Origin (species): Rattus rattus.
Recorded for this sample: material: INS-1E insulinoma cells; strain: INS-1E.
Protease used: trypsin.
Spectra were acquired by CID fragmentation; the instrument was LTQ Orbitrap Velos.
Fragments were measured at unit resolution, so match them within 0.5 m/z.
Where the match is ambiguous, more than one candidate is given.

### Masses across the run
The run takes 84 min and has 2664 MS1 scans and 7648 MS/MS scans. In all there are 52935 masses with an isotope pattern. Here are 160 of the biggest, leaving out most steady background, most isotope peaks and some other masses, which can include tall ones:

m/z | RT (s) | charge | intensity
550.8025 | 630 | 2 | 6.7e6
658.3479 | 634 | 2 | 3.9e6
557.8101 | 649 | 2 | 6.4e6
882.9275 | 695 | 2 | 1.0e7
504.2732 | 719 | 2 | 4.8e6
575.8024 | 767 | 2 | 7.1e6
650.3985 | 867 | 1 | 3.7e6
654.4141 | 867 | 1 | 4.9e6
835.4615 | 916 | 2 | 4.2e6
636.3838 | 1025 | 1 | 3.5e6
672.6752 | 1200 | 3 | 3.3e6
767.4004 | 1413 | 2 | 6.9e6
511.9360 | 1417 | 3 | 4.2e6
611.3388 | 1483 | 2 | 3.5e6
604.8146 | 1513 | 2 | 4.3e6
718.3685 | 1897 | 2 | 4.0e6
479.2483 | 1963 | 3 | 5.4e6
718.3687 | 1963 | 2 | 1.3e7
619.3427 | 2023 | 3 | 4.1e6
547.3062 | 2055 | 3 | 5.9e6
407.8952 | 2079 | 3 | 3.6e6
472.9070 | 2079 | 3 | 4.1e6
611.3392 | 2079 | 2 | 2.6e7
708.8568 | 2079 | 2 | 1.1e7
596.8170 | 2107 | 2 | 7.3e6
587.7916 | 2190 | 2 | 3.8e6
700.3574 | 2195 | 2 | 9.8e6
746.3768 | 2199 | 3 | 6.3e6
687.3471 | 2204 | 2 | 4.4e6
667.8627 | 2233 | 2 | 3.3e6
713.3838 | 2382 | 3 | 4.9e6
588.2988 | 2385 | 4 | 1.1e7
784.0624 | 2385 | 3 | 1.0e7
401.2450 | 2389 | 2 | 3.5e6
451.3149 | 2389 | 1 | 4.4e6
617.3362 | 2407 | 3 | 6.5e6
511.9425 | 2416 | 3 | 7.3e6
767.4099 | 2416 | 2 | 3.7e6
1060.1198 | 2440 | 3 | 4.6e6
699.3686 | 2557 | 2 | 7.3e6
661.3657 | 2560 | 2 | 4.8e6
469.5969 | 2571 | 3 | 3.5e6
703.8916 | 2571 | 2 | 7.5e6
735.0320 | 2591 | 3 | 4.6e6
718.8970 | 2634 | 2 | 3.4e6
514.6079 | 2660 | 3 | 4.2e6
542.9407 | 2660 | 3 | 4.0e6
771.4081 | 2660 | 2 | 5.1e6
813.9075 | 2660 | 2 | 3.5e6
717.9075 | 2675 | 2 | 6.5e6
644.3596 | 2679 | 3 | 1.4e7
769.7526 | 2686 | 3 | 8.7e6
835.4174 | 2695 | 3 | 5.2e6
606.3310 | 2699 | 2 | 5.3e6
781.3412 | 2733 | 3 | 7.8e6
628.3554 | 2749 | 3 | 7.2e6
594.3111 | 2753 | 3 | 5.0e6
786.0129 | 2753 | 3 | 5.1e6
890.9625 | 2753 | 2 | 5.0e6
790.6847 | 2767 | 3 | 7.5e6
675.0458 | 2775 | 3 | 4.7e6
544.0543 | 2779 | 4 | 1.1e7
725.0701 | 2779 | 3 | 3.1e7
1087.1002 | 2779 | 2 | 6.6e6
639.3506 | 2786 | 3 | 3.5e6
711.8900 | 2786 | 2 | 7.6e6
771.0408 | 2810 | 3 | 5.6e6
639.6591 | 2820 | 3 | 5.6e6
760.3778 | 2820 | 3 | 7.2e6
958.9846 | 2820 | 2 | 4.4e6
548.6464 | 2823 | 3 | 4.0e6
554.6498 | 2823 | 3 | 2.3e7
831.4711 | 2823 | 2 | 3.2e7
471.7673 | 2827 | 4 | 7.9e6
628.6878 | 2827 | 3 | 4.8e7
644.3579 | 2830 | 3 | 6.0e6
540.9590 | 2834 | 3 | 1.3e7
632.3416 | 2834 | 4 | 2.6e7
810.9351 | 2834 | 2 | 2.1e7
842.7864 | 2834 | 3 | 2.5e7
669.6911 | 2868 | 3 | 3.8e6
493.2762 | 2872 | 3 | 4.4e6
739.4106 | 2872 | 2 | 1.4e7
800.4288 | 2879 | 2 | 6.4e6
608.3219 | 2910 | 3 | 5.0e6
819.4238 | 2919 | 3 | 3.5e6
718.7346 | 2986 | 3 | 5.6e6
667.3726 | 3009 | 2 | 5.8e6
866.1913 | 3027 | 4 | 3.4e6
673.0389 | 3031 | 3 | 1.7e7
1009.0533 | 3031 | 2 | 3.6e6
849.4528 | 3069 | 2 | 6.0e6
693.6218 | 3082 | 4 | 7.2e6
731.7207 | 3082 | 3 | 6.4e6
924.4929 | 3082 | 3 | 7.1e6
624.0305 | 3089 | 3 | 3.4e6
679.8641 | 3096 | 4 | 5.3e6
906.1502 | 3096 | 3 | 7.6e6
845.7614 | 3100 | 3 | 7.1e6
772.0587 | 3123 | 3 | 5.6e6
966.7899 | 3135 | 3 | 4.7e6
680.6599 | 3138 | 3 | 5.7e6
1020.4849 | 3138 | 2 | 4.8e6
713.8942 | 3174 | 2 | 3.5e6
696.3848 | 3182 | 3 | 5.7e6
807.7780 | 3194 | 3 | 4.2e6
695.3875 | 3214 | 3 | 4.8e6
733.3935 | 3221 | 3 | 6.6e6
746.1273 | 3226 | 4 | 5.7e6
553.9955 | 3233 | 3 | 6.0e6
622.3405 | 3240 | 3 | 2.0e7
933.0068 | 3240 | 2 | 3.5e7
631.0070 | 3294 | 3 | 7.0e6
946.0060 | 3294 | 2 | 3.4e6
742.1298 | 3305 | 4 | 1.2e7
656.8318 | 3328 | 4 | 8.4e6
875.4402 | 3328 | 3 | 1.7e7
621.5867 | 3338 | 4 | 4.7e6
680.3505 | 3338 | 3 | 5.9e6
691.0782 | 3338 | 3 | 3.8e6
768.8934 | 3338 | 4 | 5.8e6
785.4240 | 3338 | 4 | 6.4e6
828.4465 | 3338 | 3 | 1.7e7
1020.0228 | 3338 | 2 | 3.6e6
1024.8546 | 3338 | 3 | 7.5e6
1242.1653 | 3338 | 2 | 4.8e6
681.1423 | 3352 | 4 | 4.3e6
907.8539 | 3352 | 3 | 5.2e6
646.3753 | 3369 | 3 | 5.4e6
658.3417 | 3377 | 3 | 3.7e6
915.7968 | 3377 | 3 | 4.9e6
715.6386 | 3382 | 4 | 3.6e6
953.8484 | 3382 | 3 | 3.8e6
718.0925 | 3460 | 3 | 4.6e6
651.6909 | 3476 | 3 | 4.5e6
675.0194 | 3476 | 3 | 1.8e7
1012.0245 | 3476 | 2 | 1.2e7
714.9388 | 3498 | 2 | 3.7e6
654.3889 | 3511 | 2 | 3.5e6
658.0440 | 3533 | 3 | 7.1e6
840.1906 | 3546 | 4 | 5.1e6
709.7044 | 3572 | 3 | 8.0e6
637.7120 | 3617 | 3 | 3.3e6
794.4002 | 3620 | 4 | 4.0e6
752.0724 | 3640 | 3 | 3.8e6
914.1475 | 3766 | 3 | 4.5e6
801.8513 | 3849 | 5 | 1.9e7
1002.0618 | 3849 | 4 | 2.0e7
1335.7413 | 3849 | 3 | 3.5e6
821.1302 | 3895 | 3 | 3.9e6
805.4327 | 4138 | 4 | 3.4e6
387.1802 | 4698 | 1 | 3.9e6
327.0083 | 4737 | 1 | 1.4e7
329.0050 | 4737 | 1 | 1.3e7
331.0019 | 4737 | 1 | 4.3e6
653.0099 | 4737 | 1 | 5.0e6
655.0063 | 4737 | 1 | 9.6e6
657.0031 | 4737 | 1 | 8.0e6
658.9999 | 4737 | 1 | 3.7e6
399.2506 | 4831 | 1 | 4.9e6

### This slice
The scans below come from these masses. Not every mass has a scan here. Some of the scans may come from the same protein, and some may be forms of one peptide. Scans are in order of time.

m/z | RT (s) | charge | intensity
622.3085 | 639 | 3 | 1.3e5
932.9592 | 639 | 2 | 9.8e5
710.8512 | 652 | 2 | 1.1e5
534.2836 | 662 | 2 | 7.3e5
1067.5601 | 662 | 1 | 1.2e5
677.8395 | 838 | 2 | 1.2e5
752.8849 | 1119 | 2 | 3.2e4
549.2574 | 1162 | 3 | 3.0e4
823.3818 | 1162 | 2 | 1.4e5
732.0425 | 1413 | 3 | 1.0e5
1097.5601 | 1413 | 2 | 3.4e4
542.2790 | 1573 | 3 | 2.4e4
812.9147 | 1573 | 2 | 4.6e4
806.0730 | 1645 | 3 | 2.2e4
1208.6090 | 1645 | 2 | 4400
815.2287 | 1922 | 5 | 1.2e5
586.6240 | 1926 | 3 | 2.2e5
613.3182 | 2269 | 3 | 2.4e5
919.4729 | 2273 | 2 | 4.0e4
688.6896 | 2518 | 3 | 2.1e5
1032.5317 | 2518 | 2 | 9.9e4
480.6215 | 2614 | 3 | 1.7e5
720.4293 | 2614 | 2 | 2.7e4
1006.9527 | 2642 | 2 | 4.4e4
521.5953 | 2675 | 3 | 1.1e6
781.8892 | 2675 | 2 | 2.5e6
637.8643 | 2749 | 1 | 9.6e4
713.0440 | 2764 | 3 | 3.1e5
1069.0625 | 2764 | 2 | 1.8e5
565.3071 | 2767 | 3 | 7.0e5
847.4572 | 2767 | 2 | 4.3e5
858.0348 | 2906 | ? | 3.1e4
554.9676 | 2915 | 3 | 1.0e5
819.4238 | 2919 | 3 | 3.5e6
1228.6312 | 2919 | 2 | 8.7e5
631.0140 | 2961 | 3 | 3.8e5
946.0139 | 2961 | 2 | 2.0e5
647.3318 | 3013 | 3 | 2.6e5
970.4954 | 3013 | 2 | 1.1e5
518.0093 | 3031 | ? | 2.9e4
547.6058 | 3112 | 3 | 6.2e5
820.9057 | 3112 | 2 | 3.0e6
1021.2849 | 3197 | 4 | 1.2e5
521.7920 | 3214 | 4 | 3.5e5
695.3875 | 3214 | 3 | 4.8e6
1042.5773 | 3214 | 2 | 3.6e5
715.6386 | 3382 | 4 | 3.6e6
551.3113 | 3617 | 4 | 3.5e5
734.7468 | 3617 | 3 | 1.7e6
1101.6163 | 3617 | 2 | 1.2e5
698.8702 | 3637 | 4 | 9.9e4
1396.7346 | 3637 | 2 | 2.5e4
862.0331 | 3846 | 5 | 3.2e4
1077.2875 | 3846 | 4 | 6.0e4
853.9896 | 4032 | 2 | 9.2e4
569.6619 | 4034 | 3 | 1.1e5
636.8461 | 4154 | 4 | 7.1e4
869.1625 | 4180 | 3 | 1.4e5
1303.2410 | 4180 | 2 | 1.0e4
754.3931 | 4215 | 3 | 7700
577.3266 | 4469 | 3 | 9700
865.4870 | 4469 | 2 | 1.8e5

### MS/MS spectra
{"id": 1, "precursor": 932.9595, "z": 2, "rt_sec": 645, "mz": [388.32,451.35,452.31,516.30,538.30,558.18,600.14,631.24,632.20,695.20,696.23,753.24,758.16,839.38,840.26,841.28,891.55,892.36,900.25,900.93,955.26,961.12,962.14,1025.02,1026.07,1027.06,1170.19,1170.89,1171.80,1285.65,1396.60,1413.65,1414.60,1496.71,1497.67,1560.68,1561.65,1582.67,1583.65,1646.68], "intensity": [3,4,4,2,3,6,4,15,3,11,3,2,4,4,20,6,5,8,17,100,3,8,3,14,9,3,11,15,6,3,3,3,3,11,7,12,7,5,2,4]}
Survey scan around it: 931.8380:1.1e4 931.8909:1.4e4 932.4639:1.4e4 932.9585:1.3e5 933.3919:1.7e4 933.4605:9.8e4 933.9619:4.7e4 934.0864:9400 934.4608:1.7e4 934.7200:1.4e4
Assigned peaks:
ion	m/z
y1 +K[+304.2054]	451.35
y2 +S	538.30
y4 +SQ	753.24
y5 +S	840.26
y6 +D	955.26
y9 +GSA	1170.19
y10 +D	1285.65
y11 +Q	1413.65
b3 +[+304.2054]-M[+15.9949]QD	695.20
b5 +GS	839.38
b7 +AD	1025.02
b6-H2O	892.36
b3 M+1	696.23
y5 M+1	841.28
b7 M+1	1026.07
Match: [+304.2054]-M[+15.9949]QDGSADSSQSK[+304.2054]
Estimated probability: 99%

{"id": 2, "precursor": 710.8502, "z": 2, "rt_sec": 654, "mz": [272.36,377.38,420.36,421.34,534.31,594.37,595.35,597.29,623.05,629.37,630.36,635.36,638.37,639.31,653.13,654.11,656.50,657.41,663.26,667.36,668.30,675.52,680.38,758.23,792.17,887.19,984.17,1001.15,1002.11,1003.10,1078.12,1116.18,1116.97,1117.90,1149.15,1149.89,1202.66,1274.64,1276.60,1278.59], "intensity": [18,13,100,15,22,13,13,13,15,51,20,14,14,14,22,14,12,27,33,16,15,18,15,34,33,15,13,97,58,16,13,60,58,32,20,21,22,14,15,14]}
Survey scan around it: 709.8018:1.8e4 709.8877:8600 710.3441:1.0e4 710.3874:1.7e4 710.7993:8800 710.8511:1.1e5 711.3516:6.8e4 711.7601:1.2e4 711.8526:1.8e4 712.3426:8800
Assigned peaks:
ion	m/z
y6	629.37
y7 +E	758.23
y8 +E	887.19
y9 +N	1001.15
b1 +[+304.2054]-D	420.36
b2 +N	534.31
b3 +E	663.26
b4 +E	792.17
a3	635.36
b1 M+1	421.34
y6 M+1	630.36
y9 M+1	1002.11
Match: [+304.2054]-DNEESQAAPR
Estimated probability: 99%

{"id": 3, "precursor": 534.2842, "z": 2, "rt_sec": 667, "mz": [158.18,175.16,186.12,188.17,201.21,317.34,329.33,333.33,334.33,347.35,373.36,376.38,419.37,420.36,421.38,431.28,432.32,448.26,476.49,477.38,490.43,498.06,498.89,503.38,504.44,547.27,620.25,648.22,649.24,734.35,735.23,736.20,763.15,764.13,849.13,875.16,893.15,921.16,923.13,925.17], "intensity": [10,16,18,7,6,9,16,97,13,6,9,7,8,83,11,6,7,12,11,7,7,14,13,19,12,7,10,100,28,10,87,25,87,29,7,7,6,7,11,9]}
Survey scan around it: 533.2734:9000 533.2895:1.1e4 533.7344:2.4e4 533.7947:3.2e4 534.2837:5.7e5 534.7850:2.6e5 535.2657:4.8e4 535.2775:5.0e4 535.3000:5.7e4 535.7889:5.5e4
Assigned peaks:
ion	m/z
y1 +R	175.16
y3 +SA	333.33
y4 +D	448.26
y5 +V	547.27
y6 +T	648.22
b1 +[+304.2054]-D	420.36
b3 +TV	620.25
b4 +D	735.23
y1-NH3	158.18
y4-NH3	431.28
b2-H2O	503.38
b1 M+1	421.38
y6 M+1	649.24
b4 M+1	736.20
Match: [+304.2054]-DTVDSAR
Estimated probability: 95%

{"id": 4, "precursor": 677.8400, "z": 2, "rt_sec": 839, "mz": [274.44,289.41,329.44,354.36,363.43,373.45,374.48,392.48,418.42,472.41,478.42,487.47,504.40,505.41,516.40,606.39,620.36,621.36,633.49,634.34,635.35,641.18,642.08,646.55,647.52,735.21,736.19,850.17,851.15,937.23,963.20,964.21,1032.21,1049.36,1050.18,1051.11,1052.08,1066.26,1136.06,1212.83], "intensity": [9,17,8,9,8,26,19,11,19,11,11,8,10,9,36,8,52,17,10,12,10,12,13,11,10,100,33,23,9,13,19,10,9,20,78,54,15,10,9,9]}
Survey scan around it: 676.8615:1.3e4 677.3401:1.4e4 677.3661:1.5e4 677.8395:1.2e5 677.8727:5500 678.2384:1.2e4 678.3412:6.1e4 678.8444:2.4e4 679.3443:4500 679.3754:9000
Assigned peaks:
ion	m/z
y6	634.34
y7 +T	735.21
y8 +D	850.17
y9 +L	963.20
b3 +[+304.2054]-SLD	620.36
b6 +TSE	937.23
b2-H2O	487.47
b3 M+1	621.36
y7 M+1	736.19
y8 M+1	851.15
y9 M+1	964.21
Match: [+304.2054]-SLDTSEEGGR
Estimated probability: 99%

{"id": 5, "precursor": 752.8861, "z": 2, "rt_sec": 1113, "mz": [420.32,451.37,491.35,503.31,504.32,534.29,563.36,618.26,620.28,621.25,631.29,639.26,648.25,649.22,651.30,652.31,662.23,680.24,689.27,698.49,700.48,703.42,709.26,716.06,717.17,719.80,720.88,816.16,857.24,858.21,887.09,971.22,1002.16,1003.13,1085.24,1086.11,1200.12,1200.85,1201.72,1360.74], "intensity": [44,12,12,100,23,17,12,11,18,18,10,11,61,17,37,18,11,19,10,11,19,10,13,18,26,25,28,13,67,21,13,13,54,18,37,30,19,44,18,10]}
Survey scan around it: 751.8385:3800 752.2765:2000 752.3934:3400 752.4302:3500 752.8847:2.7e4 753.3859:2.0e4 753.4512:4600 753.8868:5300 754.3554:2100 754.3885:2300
Assigned peaks:
ion	m/z
y4	503.31
y5 +D	618.26
y6 +A	689.27
y8 +PA	857.24
y9 +N	971.22
y10 +N	1085.24
b1 +[+304.2054]-D	420.32
b2 +N	534.29
b3 +N	648.25
b5 +PA	816.16
b7 +AD	1002.16
b3-NH3	631.29
a3	620.28
a4	717.17
y4 M+1	504.32
b3 M+1	649.22
y8 M+1	858.21
b7 M+1	1003.13
y10 M+1	1086.11
Match: [+304.2054]-DNNPAADTNLR
Estimated probability: 99%

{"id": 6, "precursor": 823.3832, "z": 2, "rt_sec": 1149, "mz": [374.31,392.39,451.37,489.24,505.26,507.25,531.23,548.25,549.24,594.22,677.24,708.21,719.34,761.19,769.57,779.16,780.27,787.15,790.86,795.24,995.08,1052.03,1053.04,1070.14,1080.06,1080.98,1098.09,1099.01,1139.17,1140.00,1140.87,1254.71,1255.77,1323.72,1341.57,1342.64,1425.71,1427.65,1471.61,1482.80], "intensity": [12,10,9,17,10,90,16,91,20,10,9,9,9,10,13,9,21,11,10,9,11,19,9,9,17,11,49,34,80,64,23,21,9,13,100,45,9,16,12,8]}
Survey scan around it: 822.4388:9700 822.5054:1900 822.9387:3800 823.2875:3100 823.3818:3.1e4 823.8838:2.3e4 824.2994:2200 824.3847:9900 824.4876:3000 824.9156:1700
Assigned peaks:
ion	m/z
y3 +FER	451.37
y4 +P	548.25
y5 +E	677.24
y11	1139.17
y12 +D	1254.71
b1 +[+304.2054]-S	392.39
b2 +D	507.25
b3 +S	594.22
b5 +GG	708.21
b6 +S	795.24
b12	1471.61
y4-NH3	531.23
b2-H2O	489.24
y4 M+1	549.24
y11 M+1	1140.00
y12 M+1	1255.77
Match: [+304.2054]-SDSGGSSSEPFER
Estimated probability: 99%

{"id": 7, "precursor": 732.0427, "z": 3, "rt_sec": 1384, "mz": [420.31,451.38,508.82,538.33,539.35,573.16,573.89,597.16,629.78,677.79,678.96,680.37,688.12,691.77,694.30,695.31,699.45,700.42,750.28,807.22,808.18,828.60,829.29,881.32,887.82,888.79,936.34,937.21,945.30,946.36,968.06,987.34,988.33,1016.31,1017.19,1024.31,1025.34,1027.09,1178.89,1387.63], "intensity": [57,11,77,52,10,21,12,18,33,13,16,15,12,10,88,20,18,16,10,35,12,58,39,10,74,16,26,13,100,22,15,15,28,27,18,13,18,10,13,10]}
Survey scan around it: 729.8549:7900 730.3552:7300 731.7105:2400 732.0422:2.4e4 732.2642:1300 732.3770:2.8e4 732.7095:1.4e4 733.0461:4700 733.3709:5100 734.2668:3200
Assigned peaks:
ion	m/z
y2 +SK[+304.2054]	538.33
y4 +PD	750.28
y5 +G	807.22
y6 +E	936.34
y15²⁺	887.82
b1 +[+304.2054]-D	420.31
b8	1016.31
b8²⁺	508.82
b10²⁺ +EL	629.78
b11 +E	1387.63
b11²⁺	694.30
b14²⁺ +GPD	828.60
y1 or b7²⁺	451.38
b9²⁺ or b4-H2O	573.16
y2 M+1	539.35
y5 M+1	808.18
y6 M+1	937.21
b8 M+1	1017.19
Match: [+304.2054]-DGGGRGPDELEGPDSK[+304.2054]
Estimated probability: 99%

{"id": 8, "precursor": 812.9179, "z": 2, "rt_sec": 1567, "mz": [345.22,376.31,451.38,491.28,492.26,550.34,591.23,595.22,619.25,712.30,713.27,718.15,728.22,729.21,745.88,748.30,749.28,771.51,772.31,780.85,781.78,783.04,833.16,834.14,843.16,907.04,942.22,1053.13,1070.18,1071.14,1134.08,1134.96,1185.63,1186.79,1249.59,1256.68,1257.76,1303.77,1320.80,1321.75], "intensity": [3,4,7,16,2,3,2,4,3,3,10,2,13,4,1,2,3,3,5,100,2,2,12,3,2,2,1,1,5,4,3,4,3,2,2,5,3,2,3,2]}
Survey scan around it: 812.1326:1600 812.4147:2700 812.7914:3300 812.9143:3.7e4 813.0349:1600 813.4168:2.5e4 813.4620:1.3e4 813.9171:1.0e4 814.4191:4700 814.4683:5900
Assigned peaks:
ion	m/z
y10	1249.59
b1 +[+304.2054]-A	376.31
b2 +D	491.28
b3 +Q	619.25
b5 +VD	833.16
b9	1303.77
a3	591.23
b2 M+1	492.26
b5 M+1	834.14
Match: [+304.2054]-ADQVDTQQLM[+15.9949]R
Estimated probability: 90%

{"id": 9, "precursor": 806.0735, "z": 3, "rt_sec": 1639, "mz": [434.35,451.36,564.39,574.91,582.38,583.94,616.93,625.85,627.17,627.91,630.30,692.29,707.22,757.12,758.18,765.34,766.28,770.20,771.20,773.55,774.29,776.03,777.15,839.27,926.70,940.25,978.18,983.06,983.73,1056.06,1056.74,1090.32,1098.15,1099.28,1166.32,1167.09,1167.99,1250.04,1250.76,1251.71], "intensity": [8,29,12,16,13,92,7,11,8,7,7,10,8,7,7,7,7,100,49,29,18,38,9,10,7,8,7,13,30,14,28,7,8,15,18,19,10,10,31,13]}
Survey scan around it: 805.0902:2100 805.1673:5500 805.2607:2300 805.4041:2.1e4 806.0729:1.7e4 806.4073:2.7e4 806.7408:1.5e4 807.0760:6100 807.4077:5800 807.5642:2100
Assigned peaks:
ion	m/z
y1 +K[+304.2054]	451.36
y2 +L	564.39
y3 +Q	692.29
y4 +M[+15.9949]	839.27
y7²⁺ +PET	583.94
y8²⁺ +S	627.17
b4	707.22
b9²⁺	582.38
b10 +S	1250.76
b10²⁺	625.85
b16²⁺	983.73
b10-H2O²⁺	616.93
b1 or y1-NH3	434.35
b10 M+1	1251.71
Match: [+304.2054]-EDASSPSQGSPETM[+15.9949]QLK[+304.2054]
Estimated probability: 99%

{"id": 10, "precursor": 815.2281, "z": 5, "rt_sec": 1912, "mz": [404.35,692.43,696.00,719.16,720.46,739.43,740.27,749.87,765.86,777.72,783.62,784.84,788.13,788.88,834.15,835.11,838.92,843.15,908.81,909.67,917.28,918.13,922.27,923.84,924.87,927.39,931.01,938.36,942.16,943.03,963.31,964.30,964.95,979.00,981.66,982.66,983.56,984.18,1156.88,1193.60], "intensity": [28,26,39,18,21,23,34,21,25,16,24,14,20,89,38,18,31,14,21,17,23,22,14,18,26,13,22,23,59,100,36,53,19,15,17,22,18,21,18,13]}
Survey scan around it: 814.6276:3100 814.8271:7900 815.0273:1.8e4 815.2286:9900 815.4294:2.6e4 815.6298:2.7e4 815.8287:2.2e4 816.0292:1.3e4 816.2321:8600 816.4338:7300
Assigned peaks: no assignments
Match: unknown

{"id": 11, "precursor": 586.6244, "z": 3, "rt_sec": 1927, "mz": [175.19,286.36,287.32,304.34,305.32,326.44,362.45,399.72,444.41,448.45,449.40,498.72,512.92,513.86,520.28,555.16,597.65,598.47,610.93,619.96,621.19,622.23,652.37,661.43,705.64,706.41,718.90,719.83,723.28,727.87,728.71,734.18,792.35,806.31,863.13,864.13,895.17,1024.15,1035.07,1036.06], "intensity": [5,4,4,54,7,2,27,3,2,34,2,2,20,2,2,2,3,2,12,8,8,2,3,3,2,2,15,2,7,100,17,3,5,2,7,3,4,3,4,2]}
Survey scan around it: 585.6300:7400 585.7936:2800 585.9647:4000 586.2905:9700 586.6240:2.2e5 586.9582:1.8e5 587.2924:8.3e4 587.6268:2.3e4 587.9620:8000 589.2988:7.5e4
Assigned peaks:
ion	m/z
y6	734.18
y7 +E	863.13
b3 +[+304.2054]-RFD	723.28
b3²⁺	362.45
b5 +GD	895.17
b5²⁺	448.45
b6 +E	1024.15
b6²⁺	512.92
b8²⁺ +LT	619.96
b10²⁺ +TD	727.87
b11²⁺ +E	792.35
b8-H2O²⁺	610.93
b10-H2O²⁺	718.90
b2²⁺ or y2	304.34
y7 M+1	864.13
Match: [+304.2054]-RFDGDELTTDER
Estimated probability: 99%

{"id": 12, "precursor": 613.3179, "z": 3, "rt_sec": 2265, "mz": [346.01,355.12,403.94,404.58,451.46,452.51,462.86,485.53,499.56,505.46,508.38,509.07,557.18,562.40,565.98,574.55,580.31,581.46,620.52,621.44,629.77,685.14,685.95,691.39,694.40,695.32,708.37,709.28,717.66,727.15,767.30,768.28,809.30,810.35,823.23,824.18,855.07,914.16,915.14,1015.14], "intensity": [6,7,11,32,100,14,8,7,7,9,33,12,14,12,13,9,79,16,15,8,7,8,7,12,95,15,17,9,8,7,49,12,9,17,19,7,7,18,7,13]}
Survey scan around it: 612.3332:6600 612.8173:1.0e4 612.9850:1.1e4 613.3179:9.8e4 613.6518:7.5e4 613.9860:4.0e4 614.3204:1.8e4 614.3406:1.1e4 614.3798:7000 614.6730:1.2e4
Assigned peaks:
ion	m/z
y1 +K[+304.2054]	451.46
y2 +E	580.31
y3 +Q	708.37
y4 +D	823.23
y5²⁺ +T	462.86
y9²⁺	717.66
b2 +[+304.2054]-VT	505.46
b4 +DM[+15.9949]	767.30
b6²⁺ +FT	508.38
b7²⁺ +D	565.98
b8²⁺ +Q	629.77
b9²⁺ +E	694.40
y2-H2O	562.40
y3-NH3	691.39
y1 M+1	452.51
y2 M+1	581.46
y3 M+1	709.28
b4 M+1	768.28
y4 M+1	824.18
Match: [+304.2054]-VTDM[+15.9949]FTDQEK[+304.2054]
Estimated probability: 99%

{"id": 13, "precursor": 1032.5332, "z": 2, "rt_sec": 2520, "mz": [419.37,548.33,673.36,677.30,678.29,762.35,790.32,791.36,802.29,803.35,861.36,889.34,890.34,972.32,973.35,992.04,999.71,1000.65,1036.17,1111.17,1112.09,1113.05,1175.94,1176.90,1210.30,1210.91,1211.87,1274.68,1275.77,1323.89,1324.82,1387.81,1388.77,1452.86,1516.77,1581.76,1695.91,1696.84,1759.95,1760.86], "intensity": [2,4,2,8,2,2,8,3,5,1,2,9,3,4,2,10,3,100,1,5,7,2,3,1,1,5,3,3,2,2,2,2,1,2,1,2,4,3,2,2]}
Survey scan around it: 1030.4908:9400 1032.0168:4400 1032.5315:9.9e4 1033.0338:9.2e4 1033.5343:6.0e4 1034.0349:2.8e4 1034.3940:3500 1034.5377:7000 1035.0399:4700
Assigned peaks:
ion	m/z
y6	673.36
y7 +E	802.29
y11	1274.68
b1 +[+304.2054]-N	419.37
b2 +E	548.33
b3 +E	677.30
b4 +I	790.32
b5 +V	889.34
b3 M+1	678.29
b4 M+1	791.36
y7 M+1	803.35
b5 M+1	890.34
y11 M+1	1275.77
Match: [+304.2054]-NEEIVM[+15.9949]PEEQTGLVR
Estimated probability: 99%

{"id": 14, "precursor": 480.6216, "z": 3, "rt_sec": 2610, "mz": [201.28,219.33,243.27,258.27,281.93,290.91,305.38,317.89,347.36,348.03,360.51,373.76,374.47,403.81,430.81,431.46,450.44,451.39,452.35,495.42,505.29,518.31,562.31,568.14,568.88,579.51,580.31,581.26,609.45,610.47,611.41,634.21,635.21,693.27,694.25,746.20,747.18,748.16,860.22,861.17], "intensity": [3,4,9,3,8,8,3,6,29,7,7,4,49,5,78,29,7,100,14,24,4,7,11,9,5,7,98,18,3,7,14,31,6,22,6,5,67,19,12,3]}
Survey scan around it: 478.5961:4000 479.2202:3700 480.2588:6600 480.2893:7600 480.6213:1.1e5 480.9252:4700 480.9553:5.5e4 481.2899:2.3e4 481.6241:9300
Assigned peaks:
ion	m/z
y1 +K[+304.2054]	451.39
y2 +E	580.31
y2²⁺	290.91
y3 +L	693.27
y3²⁺	347.36
y4²⁺ +I	403.81
b2 +[+304.2054]-AE	505.29
b3 +E	634.21
b4 +I	747.18
b4²⁺	374.47
b5 +L	860.22
b5²⁺	430.81
b6²⁺ +E	495.42
y2-H2O	562.31
a1	348.03
y1 M+1	452.35
y2 M+1	581.26
b3 M+1	635.21
y3 M+1	694.25
b4 M+1	748.16
b5 M+1	861.17
Match: [+304.2054]-AEEILEK[+304.2054]
Estimated probability: 99%

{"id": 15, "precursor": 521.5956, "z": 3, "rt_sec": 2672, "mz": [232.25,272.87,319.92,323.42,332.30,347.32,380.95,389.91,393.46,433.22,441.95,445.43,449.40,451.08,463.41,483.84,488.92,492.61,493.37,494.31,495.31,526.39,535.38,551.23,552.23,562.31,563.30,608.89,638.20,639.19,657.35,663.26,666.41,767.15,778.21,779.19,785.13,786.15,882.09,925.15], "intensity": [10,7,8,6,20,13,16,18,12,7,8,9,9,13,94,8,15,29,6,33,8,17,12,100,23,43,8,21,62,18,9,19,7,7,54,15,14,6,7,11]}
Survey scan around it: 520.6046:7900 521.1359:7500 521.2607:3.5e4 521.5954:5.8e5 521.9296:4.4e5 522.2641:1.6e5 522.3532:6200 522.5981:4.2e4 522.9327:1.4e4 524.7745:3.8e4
Assigned peaks:
ion	m/z
y2 +GR	232.25
y3 +D	347.32
y4 +F	494.31
y5 +G	551.23
y6 +S	638.20
y6²⁺	319.92
y7 +F	785.13
y7²⁺	393.46
y8²⁺ +D	451.08
b3 +[+304.2054]-GTV	562.31
b4 +T	663.26
b5 +D	778.21
b5²⁺	389.91
b8²⁺ +FSG	535.38
b9²⁺ +F	608.89
b10²⁺ +D	666.41
b8-H2O²⁺	526.39
b10-H2O²⁺	657.35
b6²⁺ or b2	463.41
y4 M+1	495.31
y5 M+1	552.23
b3 M+1	563.30
y6 M+1	639.19
b5 M+1	779.19
y7 M+1	786.15
Match: [+304.2054]-GTVTDFSGFDGR
Estimated probability: 99%

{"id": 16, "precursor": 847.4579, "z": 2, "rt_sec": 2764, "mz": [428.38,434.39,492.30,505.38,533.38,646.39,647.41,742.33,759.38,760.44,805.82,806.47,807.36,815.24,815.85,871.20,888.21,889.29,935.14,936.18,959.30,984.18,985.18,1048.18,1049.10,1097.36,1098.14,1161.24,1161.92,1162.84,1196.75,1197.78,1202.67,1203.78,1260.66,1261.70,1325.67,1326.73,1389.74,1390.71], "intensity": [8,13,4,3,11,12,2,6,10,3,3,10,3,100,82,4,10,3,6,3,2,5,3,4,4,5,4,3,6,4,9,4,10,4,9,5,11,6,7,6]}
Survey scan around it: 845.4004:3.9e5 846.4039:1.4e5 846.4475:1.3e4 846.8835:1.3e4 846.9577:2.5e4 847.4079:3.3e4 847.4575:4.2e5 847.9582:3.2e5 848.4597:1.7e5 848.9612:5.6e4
Assigned peaks:
ion	m/z
y4	492.30
y7 +AQD	806.47
y11	1260.66
b1 +[+304.2054]-E	434.39
b2 +V	533.38
b3 +L	646.39
b4 +L	759.38
b5 +E	888.21
b8 +AQD	1202.67
a2	505.38
b3 M+1	647.41
b4 M+1	760.44
y7 M+1	807.36
b5 M+1	889.29
b8 M+1	1203.78
y11 M+1	1261.70
Match: [+304.2054]-EVLLEAQDM[+15.9949]AVR
Estimated probability: 99%

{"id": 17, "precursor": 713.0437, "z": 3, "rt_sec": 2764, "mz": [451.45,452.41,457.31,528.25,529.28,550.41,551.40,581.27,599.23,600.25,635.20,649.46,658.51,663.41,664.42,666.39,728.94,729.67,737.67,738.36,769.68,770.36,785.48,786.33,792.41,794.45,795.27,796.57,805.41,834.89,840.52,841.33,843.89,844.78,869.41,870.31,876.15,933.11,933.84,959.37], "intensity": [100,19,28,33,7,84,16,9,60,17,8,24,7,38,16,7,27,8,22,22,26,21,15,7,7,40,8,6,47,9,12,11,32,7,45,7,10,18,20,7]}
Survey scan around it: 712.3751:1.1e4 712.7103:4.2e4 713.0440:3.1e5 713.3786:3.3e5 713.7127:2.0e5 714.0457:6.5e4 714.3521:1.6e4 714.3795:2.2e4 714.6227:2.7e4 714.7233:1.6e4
Assigned peaks:
ion	m/z
y1 +K[+304.2054]	451.45
y2 +V	550.41
y3 +L	663.41
y4 +E	792.41
y8²⁺	649.46
y10²⁺ +LQ	770.36
y11²⁺ +A	805.41
y13²⁺ +GA	869.41
y14²⁺ +Q	933.84
b4	457.31
b5 +A	528.25
b6 +A	599.23
b8 +LQ	840.52
b14²⁺	794.45
b15²⁺ +V	843.89
y11-H2O²⁺	796.57
b6-H2O	581.27
b13-H2O²⁺	728.94
b14-H2O²⁺	785.48
b15-H2O²⁺	834.89
y1 M+1	452.41
b5 M+1	529.28
y2 M+1	551.40
b6 M+1	600.25
y3 M+1	664.42
Match: [+42.0106]-TQQGAALQNYNNELVK[+304.2054]
Estimated probability: 99%

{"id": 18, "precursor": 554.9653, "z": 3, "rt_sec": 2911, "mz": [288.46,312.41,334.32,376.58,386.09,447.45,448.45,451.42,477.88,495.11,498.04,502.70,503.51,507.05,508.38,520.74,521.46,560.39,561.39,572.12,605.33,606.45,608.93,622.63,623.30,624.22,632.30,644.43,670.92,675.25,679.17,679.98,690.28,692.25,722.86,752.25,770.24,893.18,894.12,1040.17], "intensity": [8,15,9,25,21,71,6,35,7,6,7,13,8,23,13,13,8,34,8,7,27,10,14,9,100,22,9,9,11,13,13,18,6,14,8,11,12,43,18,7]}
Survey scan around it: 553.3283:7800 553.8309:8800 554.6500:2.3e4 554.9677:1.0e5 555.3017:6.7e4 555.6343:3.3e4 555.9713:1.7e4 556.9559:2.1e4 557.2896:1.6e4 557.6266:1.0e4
Assigned peaks:
ion	m/z
y1 +K[+304.2054]	451.42
y2 +G	508.38
y3 +D	623.30
y3²⁺	312.41
y4 +F	770.24
y4²⁺	386.09
y5²⁺ +W[+31.9898]	495.11
y7²⁺ +VE	608.93
y8²⁺ +A	644.43
b4	675.25
b5 +W[+31.9898]	893.18
b6²⁺ +F	520.74
y3-H2O	605.33
b5²⁺ or b2	447.45
y3-H2O M+1	606.45
y3 M+1	624.22
b5 M+1	894.12
Match: [+304.2054]-AAVEW[+31.9898]FDGK[+304.2054]
Estimated probability: 90%

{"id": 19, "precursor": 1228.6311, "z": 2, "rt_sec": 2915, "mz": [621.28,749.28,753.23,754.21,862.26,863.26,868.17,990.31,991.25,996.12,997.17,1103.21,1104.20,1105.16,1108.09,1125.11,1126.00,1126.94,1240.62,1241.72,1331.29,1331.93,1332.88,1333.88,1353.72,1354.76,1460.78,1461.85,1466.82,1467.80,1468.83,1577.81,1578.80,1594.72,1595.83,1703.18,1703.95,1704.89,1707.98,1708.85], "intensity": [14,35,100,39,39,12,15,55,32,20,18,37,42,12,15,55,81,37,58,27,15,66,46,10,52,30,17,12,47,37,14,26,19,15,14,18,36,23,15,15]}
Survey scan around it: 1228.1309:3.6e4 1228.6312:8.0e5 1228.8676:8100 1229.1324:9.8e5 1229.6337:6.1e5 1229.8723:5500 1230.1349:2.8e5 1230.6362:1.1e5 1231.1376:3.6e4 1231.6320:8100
Assigned peaks:
ion	m/z
y6	753.23
y7 +D	868.17
y8 +Q	996.12
y9 +E	1125.11
y10 +D	1240.62
y11 +I	1353.72
y12 +L	1466.82
y13 +Q	1594.72
y14 +L	1707.98
b3 +[+304.2054]-TSQ	621.28
b4 +Q	749.28
b5 +L	862.26
b6 +Q	990.31
b10	1460.78
b12 +QD	1703.95
y6 M+1	754.21
b5 M+1	863.26
b6 M+1	991.25
y10 M+1	1241.72
y11 M+1	1354.76
b10 M+1	1461.85
y12 M+1	1467.80
y13 M+1	1595.83
b12 M+1	1704.89
y14 M+1	1708.85
Match: [+304.2054]-TSQQLQLIDEQDSYIQSR
Estimated probability: 99%

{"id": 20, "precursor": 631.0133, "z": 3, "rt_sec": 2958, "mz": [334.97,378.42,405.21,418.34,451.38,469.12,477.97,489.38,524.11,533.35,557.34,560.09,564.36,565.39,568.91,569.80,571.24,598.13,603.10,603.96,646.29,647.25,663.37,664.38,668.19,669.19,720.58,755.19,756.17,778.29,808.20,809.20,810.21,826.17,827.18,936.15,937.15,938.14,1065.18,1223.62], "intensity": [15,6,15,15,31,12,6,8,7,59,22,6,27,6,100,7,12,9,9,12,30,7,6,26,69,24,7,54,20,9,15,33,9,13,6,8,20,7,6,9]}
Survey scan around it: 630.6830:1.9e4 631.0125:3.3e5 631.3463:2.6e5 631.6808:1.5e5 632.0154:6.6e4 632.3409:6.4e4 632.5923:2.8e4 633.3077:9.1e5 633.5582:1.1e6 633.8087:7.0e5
Assigned peaks:
ion	m/z
y5	571.24
y6 +P	668.19
y7 +S	755.19
y7²⁺	378.42
y8 +A	826.17
y9²⁺ +Q	477.97
b1 +[+304.2054]-I	418.34
b3 +DL	646.29
b4 +Y	809.20
b7²⁺ +QQA	568.91
b8 +S	1223.62
b8-H2O²⁺	603.10
b2 or b6²⁺	533.35
b3 M+1	647.25
y6 M+1	669.19
y7 M+1	756.17
b4 M+1	810.21
y8 M+1	827.18
Match: [+304.2054]-IDLYQQASPPDALR
Estimated probability: 99%

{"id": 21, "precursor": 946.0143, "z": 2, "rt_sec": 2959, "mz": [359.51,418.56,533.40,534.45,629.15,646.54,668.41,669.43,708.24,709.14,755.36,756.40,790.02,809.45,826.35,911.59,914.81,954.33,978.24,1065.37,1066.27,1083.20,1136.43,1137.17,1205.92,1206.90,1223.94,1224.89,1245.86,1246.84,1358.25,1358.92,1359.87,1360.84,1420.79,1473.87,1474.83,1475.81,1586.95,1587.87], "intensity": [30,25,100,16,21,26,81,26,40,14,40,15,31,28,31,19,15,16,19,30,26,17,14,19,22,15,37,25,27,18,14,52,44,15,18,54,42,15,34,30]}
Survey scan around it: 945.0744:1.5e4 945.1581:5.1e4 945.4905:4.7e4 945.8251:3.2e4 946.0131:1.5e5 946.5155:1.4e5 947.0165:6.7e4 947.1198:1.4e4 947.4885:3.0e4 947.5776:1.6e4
The same neutral mass as scan 20, in a different charge state and at about the same time. The peaks in common include that scan's b1, b3, b4, b8, y6, y7 and y8.
Assigned peaks:
ion	m/z
y3 +ALR	359.51
y6 +PPD	668.41
y7 +S	755.36
y8 +A	826.35
y9 +Q	954.33
y11 +YQ	1245.86
y12 +L	1358.92
y13 +D	1473.87
b1 +[+304.2054]-I	418.56
b2 +D	533.40
b3 +L	646.54
b4 +Y	809.45
b8	1223.94
b8-H2O	1205.92
b12-NH3	1586.95
b2 M+1	534.45
y6 M+1	669.43
y7 M+1	756.40
b8-H2O M+1	1206.90
b8 M+1	1224.89
y11 M+1	1246.84
y12 M+1	1359.87
y13 M+1	1474.83
b12-NH3 M+1	1587.87
Match: [+304.2054]-IDLYQQASPPDALR
Estimated probability: 99%

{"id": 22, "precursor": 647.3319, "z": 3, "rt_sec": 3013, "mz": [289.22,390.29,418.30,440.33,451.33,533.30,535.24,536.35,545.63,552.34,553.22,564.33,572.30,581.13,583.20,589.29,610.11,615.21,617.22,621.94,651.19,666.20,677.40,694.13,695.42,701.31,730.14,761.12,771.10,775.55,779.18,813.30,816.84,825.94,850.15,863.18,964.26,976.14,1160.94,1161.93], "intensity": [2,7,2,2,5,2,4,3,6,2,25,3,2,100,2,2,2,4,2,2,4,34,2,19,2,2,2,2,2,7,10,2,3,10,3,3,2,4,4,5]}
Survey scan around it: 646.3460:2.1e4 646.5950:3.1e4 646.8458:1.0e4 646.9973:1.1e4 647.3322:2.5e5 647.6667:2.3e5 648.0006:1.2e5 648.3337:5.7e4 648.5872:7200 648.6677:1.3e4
Assigned peaks:
ion	m/z
y4	553.22
y5 +L	666.20
y6 +I	779.18
y7 +A	850.15
b3 +[+304.2054]-C[+57.0215]AD	651.19
b5 +PD	863.18
b7²⁺ +LN	545.63
b8²⁺ +A	581.13
b12²⁺	825.94
y4-H2O	535.24
b4-H2O	730.14
Match: [+304.2054]-C[+57.0215]ADPDLNAILYTNR
Estimated probability: 99%

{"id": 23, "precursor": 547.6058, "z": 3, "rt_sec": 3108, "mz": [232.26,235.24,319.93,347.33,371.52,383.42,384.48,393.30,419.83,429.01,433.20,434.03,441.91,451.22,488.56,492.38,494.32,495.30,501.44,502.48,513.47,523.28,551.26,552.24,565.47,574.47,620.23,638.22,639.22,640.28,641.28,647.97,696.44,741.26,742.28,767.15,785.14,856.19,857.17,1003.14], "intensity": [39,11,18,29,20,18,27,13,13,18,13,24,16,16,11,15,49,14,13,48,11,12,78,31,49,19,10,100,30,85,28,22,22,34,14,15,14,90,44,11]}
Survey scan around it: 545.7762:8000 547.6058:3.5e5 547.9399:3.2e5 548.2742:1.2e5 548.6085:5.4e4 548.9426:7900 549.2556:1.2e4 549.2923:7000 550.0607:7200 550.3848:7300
Against scan 15, this peptide measures about 78.03 Da heavier. Recurring here: scan 15's y2, y3, y4, y5, y6, y6²⁺ and y7²⁺. Moved by the same mass, divided by the ion's charge: that scan's b3 to 640.28 (b6 here), b4 to 741.26 (b7 here), b5²⁺ to 429.01 (b8²⁺ here), b8²⁺ to 574.47 (b11²⁺ here), b9²⁺ to 647.97 (b12²⁺ here).
Assigned peaks:
ion	m/z
y2 +GR	232.26
y3 +D	347.33
y4 +F	494.32
y5 +G	551.26
y6 +S	638.22
y6²⁺	319.93
y7²⁺ +F	393.30
y9²⁺ +TD	501.44
b3 +[+42.0106]-ALR	383.42
b6 +GTV	640.28
b7 +T	741.26
b7²⁺	371.52
b8²⁺ +D	429.01
b9²⁺ +F	502.48
b11²⁺ +SG	574.47
b12²⁺ +F	647.97
y6-H2O	620.23
y8-H2O²⁺	441.91
y9-H2O²⁺	492.38
b5-H2O	523.28
b8-H2O²⁺	419.83
b11-H2O²⁺	565.47
b13-H2O²⁺	696.44
y4 M+1	495.30
y5 M+1	552.24
y6 M+1	639.22
b6 M+1	641.28
b7 M+1	742.28
Match: [+42.0106]-ALRGTVTDFSGFDGR
Estimated probability: 99%

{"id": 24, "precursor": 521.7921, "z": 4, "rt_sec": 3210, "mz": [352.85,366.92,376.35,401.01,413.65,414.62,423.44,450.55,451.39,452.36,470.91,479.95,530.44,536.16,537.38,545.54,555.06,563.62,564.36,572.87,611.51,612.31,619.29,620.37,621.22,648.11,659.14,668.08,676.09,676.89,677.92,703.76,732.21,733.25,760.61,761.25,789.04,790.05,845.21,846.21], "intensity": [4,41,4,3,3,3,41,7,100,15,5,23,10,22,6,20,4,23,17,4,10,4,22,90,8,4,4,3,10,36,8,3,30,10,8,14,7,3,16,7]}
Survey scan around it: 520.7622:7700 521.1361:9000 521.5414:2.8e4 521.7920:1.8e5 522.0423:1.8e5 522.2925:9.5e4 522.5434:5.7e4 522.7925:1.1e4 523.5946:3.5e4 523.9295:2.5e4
Assigned peaks:
ion	m/z
y1 +K[+304.2054]	451.39
y2 +I	564.36
y8²⁺	620.37
y9²⁺ +L	676.89
b1 +[+304.2054]-A	376.35
b3 +EN	619.29
b4 +L	732.21
b4²⁺	366.92
b5²⁺ +L	423.44
b6²⁺ +L	479.95
b8²⁺ +DA	572.87
b11²⁺ +DM[+15.9949]N	761.25
y8-H2O²⁺	611.51
y7²⁺ or b8-H2O²⁺	563.62
y1 M+1	452.36
b4 M+1	733.25
Match: [+304.2054]-AENLLLDADM[+15.9949]NIK[+304.2054]
Estimated probability: 99%

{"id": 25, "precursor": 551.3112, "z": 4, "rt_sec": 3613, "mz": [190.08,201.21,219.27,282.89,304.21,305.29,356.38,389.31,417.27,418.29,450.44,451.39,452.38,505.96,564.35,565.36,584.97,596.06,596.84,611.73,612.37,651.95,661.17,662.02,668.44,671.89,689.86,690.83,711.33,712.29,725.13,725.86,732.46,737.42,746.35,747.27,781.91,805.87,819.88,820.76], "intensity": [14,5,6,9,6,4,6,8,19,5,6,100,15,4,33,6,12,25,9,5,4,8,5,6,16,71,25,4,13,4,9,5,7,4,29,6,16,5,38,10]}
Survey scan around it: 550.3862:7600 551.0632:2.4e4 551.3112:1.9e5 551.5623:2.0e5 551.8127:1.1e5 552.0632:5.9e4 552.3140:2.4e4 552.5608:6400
Assigned peaks:
ion	m/z
y1 +K[+304.2054]	451.39
y2 +L	564.35
y2²⁺	282.89
y3 +F	711.33
y3²⁺	356.38
y6²⁺ +EGL	505.96
y12³⁺	671.89
b1 +[+42.0106]-M[+15.9949]	190.08
b2 +N	304.21
b3 +I	417.27
b9²⁺	689.86
b10²⁺ +L	746.35
b11²⁺ +F	819.88
a3	389.31
b3 M+1	418.29
y1 M+1	452.38
y2 M+1	565.36
y3 M+1	712.29
Match: [+42.0106]-M[+15.9949]NIDDK[+304.2054]LEGLFLK[+304.2054]
Estimated probability: 99%

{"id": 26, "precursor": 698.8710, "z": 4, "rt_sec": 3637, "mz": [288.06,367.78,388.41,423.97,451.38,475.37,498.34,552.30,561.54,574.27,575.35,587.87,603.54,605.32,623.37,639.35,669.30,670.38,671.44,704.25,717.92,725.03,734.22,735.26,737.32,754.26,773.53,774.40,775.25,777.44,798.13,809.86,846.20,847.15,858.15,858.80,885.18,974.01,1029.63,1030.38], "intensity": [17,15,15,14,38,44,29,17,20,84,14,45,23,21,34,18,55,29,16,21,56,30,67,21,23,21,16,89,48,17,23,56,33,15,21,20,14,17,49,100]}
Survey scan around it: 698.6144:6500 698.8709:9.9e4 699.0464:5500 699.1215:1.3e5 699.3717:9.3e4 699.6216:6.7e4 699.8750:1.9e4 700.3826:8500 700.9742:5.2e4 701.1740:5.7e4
Assigned peaks:
ion	m/z
y1 +K[+304.2054]	451.38
y2 +T	552.30
y3 +S	639.35
y4 +D	754.26
y8²⁺	587.87
y9²⁺ +A	623.37
y13²⁺	858.15
y16²⁺ +PFV	1030.38
b2 +[+304.2054]-GI	475.37
b3 +V	574.27
b4 +C[+57.0215]	734.22
b10²⁺	725.03
b11²⁺ +V	774.40
b12²⁺ +A	809.86
y11²⁺ or y4-NH3	737.32
b3 M+1	575.35
b4 M+1	735.26
Match: [+304.2054]-GIVC[+57.0215]PFVEIEVAGAEYDSTK[+304.2054]
Estimated probability: 99%

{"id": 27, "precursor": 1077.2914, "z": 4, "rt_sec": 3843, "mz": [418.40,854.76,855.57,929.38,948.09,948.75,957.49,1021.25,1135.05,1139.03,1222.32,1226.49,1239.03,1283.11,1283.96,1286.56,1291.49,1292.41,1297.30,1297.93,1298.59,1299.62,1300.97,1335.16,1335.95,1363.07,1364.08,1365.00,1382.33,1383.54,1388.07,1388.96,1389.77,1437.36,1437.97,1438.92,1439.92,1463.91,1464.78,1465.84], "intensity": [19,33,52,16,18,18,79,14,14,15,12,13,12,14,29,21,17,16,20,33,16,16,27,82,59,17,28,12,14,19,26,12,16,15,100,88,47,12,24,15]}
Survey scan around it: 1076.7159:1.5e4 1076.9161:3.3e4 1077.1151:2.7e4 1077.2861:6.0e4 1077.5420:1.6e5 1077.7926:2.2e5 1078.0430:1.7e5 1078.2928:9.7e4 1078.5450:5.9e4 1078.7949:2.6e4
Assigned peaks:
ion	m/z
y12	1437.97
y22²⁺	1286.56
y29³⁺	1139.03
y33³⁺	1297.30
b1 +[+304.2054]-L	418.40
b10	1464.78
b22³⁺	957.49
y7-H2O or y14²⁺	854.76
y12 M+1	1438.92
b10 M+1	1465.84
Match: [+304.2054]-LC[+57.0215]QGEELQSDRDETGAYLIDRDPTYFGPILNFLR
Estimated probability: 90%

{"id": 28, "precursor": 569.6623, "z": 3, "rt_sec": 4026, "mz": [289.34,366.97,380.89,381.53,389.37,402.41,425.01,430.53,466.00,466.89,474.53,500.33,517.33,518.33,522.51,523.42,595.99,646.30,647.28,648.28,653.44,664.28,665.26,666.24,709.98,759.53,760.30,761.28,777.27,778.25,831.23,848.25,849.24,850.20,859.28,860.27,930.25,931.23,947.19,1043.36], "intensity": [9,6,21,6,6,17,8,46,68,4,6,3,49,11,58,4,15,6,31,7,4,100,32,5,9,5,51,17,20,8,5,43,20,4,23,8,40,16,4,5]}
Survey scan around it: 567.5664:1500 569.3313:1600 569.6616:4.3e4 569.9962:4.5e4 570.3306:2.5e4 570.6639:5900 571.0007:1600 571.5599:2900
Assigned peaks:
ion	m/z
y2 +NR	289.34
y3 +I	402.41
y4 +D	517.33
y5 +F	664.28
y6 +I	777.27
y6²⁺	389.37
y7 +A	848.25
y7²⁺	425.01
y8²⁺ +V	474.53
b3 +[+304.2054]-LDN	647.28
b4 +L	760.30
b5 +V	859.28
b6²⁺ +A	466.00
b7²⁺ +I	522.51
b8²⁺ +F	595.99
b9²⁺ +D	653.44
b10²⁺ +I	709.98
y5-H2O	646.30
b4²⁺ or y6-NH3²⁺	380.89
y4 M+1	518.33
b3 M+1	648.28
y5 M+1	665.26
b4 M+1	761.28
y6 M+1	778.25
y7 M+1	849.24
b5 M+1	860.27
Match: [+304.2054]-LDNLVAIFDINR
Estimated probability: 99%

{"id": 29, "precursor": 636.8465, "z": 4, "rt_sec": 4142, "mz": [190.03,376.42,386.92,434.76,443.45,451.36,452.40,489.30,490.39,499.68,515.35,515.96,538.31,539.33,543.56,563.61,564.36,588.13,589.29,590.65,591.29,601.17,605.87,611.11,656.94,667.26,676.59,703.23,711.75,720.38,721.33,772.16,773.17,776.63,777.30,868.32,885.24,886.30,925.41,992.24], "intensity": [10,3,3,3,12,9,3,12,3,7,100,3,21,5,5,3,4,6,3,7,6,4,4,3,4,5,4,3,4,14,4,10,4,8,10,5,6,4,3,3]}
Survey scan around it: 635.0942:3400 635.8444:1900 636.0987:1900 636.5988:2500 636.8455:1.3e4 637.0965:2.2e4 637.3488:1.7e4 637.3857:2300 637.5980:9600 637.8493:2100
Assigned peaks: no assignments
Match: not identified

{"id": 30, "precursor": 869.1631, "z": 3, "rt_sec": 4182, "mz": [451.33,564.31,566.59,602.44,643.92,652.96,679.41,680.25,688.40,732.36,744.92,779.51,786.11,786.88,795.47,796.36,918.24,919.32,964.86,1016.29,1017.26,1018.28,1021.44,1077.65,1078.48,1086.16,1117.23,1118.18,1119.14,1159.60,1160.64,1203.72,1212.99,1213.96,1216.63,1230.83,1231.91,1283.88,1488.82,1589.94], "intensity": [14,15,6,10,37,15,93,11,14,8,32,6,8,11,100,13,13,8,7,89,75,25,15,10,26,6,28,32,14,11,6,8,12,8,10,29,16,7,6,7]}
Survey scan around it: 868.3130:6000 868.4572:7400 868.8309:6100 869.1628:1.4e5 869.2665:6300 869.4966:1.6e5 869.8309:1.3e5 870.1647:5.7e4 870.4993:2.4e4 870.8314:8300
Assigned peaks:
ion	m/z
y4	564.31
y8	1016.29
y9 +T	1117.23
b4	732.36
b6 +GE	918.24
b8²⁺ +VD	566.59
b10²⁺ +AT	652.96
b11²⁺ +A	688.40
b12 +L	1488.82
b12²⁺	744.92
b13²⁺ +T	795.47
b16²⁺ +PEL	964.86
b17²⁺ +L	1021.44
b18²⁺ +L	1078.48
b19²⁺ +Y	1159.60
b20²⁺ +I	1216.63
y20-NH3²⁺	1086.16
b10-H2O²⁺	643.92
b11-H2O²⁺	679.41
Match: [+304.2054]-LNSLGEVDATALTPELLLYIR
Estimated probability: 99%

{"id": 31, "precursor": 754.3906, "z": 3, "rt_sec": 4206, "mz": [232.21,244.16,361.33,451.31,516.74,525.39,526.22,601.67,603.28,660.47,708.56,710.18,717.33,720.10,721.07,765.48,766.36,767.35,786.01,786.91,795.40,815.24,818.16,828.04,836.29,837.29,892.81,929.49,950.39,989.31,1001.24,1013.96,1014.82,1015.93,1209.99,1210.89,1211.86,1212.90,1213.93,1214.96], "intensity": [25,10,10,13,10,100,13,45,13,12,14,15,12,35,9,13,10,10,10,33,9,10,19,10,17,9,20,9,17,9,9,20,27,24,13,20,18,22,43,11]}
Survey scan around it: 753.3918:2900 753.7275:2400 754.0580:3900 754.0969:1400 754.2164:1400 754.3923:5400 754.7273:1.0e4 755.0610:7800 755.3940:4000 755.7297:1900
Assigned peaks: no assignments
Match: no reliable match

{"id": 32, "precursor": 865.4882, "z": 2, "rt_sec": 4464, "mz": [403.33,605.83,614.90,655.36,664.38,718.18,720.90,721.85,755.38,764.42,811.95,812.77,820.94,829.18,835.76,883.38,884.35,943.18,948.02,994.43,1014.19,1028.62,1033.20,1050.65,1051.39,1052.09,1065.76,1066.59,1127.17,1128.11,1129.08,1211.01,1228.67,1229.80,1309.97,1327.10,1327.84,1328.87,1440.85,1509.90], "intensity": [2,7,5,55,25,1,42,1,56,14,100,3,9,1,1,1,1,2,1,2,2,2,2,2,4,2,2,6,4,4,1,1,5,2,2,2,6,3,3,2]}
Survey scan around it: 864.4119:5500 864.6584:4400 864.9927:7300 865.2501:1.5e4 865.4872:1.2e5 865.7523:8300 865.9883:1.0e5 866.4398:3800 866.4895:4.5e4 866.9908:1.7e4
Assigned peaks:
ion	m/z
b6	1014.19
b8 +LT	1228.67
b10 +VL	1440.85
b8 M+1	1229.80
Match: [+304.2054]-YFAQEALTVLSLA
Estimated probability: 90%

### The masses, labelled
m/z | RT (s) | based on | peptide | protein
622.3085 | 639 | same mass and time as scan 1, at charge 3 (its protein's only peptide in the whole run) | [+304.2054]-M[+15.9949]QDGSADSSQSK[+304.2054] | Atp2b2 (rests on one peptide)
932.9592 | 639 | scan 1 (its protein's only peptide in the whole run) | [+304.2054]-M[+15.9949]QDGSADSSQSK[+304.2054] | Atp2b2 (rests on one peptide)
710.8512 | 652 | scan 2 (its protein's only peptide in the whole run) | [+304.2054]-DNEESQAAPR | Tdrd3 (rests on one peptide)
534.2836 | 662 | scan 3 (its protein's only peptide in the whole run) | [+304.2054]-DTVDSAR | Fndc3a (rests on one peptide)
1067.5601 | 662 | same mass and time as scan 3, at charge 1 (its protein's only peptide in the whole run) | [+304.2054]-DTVDSAR | Fndc3a (rests on one peptide)
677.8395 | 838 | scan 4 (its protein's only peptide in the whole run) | [+304.2054]-SLDTSEEGGR | Ncapg (rests on one peptide)
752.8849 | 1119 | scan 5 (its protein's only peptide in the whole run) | [+304.2054]-DNNPAADTNLR | Heatr5a (rests on one peptide)
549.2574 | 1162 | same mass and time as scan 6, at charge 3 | [+304.2054]-SDSGGSSSEPFER | Prrc2a
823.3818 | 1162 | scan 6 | [+304.2054]-SDSGGSSSEPFER | Prrc2a
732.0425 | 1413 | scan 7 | [+304.2054]-DGGGRGPDELEGPDSK[+304.2054] | Prrc2a
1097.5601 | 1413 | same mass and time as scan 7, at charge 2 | [+304.2054]-DGGGRGPDELEGPDSK[+304.2054] | Prrc2a
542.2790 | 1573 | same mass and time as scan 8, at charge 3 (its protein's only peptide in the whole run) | [+304.2054]-ADQVDTQQLM[+15.9949]R | Ehd4 (rests on one peptide)
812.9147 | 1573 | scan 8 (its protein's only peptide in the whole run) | [+304.2054]-ADQVDTQQLM[+15.9949]R | Ehd4 (rests on one peptide)
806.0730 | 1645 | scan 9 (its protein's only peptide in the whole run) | [+304.2054]-EDASSPSQGSPETM[+15.9949]QLK[+304.2054] | Slc7a6 (rests on one peptide)
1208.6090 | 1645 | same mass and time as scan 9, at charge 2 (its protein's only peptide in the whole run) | [+304.2054]-EDASSPSQGSPETM[+15.9949]QLK[+304.2054] | Slc7a6 (rests on one peptide)
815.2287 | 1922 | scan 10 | unlabelled | -
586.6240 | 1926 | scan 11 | [+304.2054]-RFDGDELTTDER | Zzef1
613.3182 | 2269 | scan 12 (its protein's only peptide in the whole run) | [+304.2054]-VTDM[+15.9949]FTDQEK[+304.2054] | Ccdc90b (rests on one peptide)
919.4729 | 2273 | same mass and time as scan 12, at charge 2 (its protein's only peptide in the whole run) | [+304.2054]-VTDM[+15.9949]FTDQEK[+304.2054] | Ccdc90b (rests on one peptide)
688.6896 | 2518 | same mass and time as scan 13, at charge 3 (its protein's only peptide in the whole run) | [+304.2054]-NEEIVM[+15.9949]PEEQTGLVR | Gbf1 (rests on one peptide)
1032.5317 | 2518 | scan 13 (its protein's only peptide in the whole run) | [+304.2054]-NEEIVM[+15.9949]PEEQTGLVR | Gbf1 (rests on one peptide)
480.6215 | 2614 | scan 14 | [+304.2054]-AEEILEK[+304.2054] | Rpl11
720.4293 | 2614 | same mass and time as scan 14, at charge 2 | [+304.2054]-AEEILEK[+304.2054] | Rpl11
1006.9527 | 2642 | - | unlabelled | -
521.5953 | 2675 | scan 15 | [+304.2054]-GTVTDFSGFDGR | Anxa5
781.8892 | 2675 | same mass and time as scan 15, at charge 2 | [+304.2054]-GTVTDFSGFDGR | Anxa5
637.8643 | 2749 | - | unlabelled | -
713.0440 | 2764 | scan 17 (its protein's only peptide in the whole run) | [+42.0106]-TQQGAALQNYNNELVK[+304.2054] | Sjogren's syndrome nuclear autoantigen 1 (Predicted), isoform CRA_b (A6JT28) (rests on one peptide)
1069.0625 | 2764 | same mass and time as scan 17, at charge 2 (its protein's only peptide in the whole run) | [+42.0106]-TQQGAALQNYNNELVK[+304.2054] | Sjogren's syndrome nuclear autoantigen 1 (Predicted), isoform CRA_b (A6JT28) (rests on one peptide)
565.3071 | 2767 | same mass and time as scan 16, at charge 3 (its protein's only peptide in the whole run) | [+304.2054]-EVLLEAQDM[+15.9949]AVR | Mrpl22 (rests on one peptide)
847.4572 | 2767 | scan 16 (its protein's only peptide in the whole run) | [+304.2054]-EVLLEAQDM[+15.9949]AVR | Mrpl22 (rests on one peptide)
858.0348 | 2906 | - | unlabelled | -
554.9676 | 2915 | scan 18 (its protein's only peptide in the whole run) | [+304.2054]-AAVEW[+31.9898]FDGK[+304.2054] | Ewsr1 (rests on one peptide)
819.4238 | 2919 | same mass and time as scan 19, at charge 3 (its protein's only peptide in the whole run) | [+304.2054]-TSQQLQLIDEQDSYIQSR | Stx5 (rests on one peptide)
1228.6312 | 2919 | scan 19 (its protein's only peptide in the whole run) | [+304.2054]-TSQQLQLIDEQDSYIQSR | Stx5 (rests on one peptide)
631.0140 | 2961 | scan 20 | [+304.2054]-IDLYQQASPPDALR | Prrc2a
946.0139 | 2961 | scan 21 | [+304.2054]-IDLYQQASPPDALR | Prrc2a
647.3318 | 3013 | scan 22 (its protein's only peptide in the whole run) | [+304.2054]-C[+57.0215]ADPDLNAILYTNR | Ttc4 (rests on one peptide)
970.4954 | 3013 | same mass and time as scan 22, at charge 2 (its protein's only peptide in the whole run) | [+304.2054]-C[+57.0215]ADPDLNAILYTNR | Ttc4 (rests on one peptide)
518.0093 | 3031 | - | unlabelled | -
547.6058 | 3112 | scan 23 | [+42.0106]-ALRGTVTDFSGFDGR | Anxa5
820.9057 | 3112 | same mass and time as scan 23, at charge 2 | [+42.0106]-ALRGTVTDFSGFDGR | Anxa5
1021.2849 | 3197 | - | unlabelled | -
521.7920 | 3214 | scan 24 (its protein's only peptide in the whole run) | [+304.2054]-AENLLLDADM[+15.9949]NIK[+304.2054] | Mark1 (or a close relative) (rests on one peptide)
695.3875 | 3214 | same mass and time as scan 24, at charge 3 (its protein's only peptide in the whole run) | [+304.2054]-AENLLLDADM[+15.9949]NIK[+304.2054] | Mark1 (or a close relative) (rests on one peptide)
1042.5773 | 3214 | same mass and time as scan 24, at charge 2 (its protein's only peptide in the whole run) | [+304.2054]-AENLLLDADM[+15.9949]NIK[+304.2054] | Mark1 (or a close relative) (rests on one peptide)
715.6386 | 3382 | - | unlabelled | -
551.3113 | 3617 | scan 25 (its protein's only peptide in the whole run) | [+42.0106]-M[+15.9949]NIDDK[+304.2054]LEGLFLK[+304.2054] | Znf148 (rests on one peptide)
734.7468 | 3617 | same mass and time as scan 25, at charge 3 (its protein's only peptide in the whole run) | [+42.0106]-M[+15.9949]NIDDK[+304.2054]LEGLFLK[+304.2054] | Znf148 (rests on one peptide)
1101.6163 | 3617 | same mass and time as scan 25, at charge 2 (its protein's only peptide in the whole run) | [+42.0106]-M[+15.9949]NIDDK[+304.2054]LEGLFLK[+304.2054] | Znf148 (rests on one peptide)
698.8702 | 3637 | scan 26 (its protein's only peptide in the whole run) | [+304.2054]-GIVC[+57.0215]PFVEIEVAGAEYDSTK[+304.2054] | Plcg1 (rests on one peptide)
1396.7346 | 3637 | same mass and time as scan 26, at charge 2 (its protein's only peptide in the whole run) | [+304.2054]-GIVC[+57.0215]PFVEIEVAGAEYDSTK[+304.2054] | Plcg1 (rests on one peptide)
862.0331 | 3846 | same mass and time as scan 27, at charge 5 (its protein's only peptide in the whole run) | [+304.2054]-LC[+57.0215]QGEELQSDRDETGAYLIDRDPTYFGPILNFLR | Kctd17 (rests on one peptide)
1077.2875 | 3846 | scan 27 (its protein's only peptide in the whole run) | [+304.2054]-LC[+57.0215]QGEELQSDRDETGAYLIDRDPTYFGPILNFLR | Kctd17 (rests on one peptide)
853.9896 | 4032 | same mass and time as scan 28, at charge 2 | [+304.2054]-LDNLVAIFDINR | Tkt
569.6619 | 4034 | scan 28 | [+304.2054]-LDNLVAIFDINR | Tkt
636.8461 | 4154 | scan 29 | unlabelled | -
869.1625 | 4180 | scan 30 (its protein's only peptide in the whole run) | [+304.2054]-LNSLGEVDATALTPELLLYIR | Scfd2 (rests on one peptide)
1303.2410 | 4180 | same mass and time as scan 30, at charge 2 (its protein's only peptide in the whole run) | [+304.2054]-LNSLGEVDATALTPELLLYIR | Scfd2 (rests on one peptide)
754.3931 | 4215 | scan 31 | unlabelled | -
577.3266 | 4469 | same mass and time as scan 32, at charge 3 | [+304.2054]-YFAQEALTVLSLA | a variant or close relative of Ppp2r1a
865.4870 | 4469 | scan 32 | [+304.2054]-YFAQEALTVLSLA | a variant or close relative of Ppp2r1a

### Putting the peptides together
- Scans 6, 7, 20 and 21: 3 peptides of Protein PRRC2A (Prrc2a, Q6MG48, Rattus norvegicus). These scans cover residues 209-224, 760-772 and 2110-2123 of its 2161 residues.
- Scans 15 and 23: 2 peptides of Annexin A5 (Anxa5, P14668, Rattus norvegicus). These scans cover residues 2-16 of its 319 residues.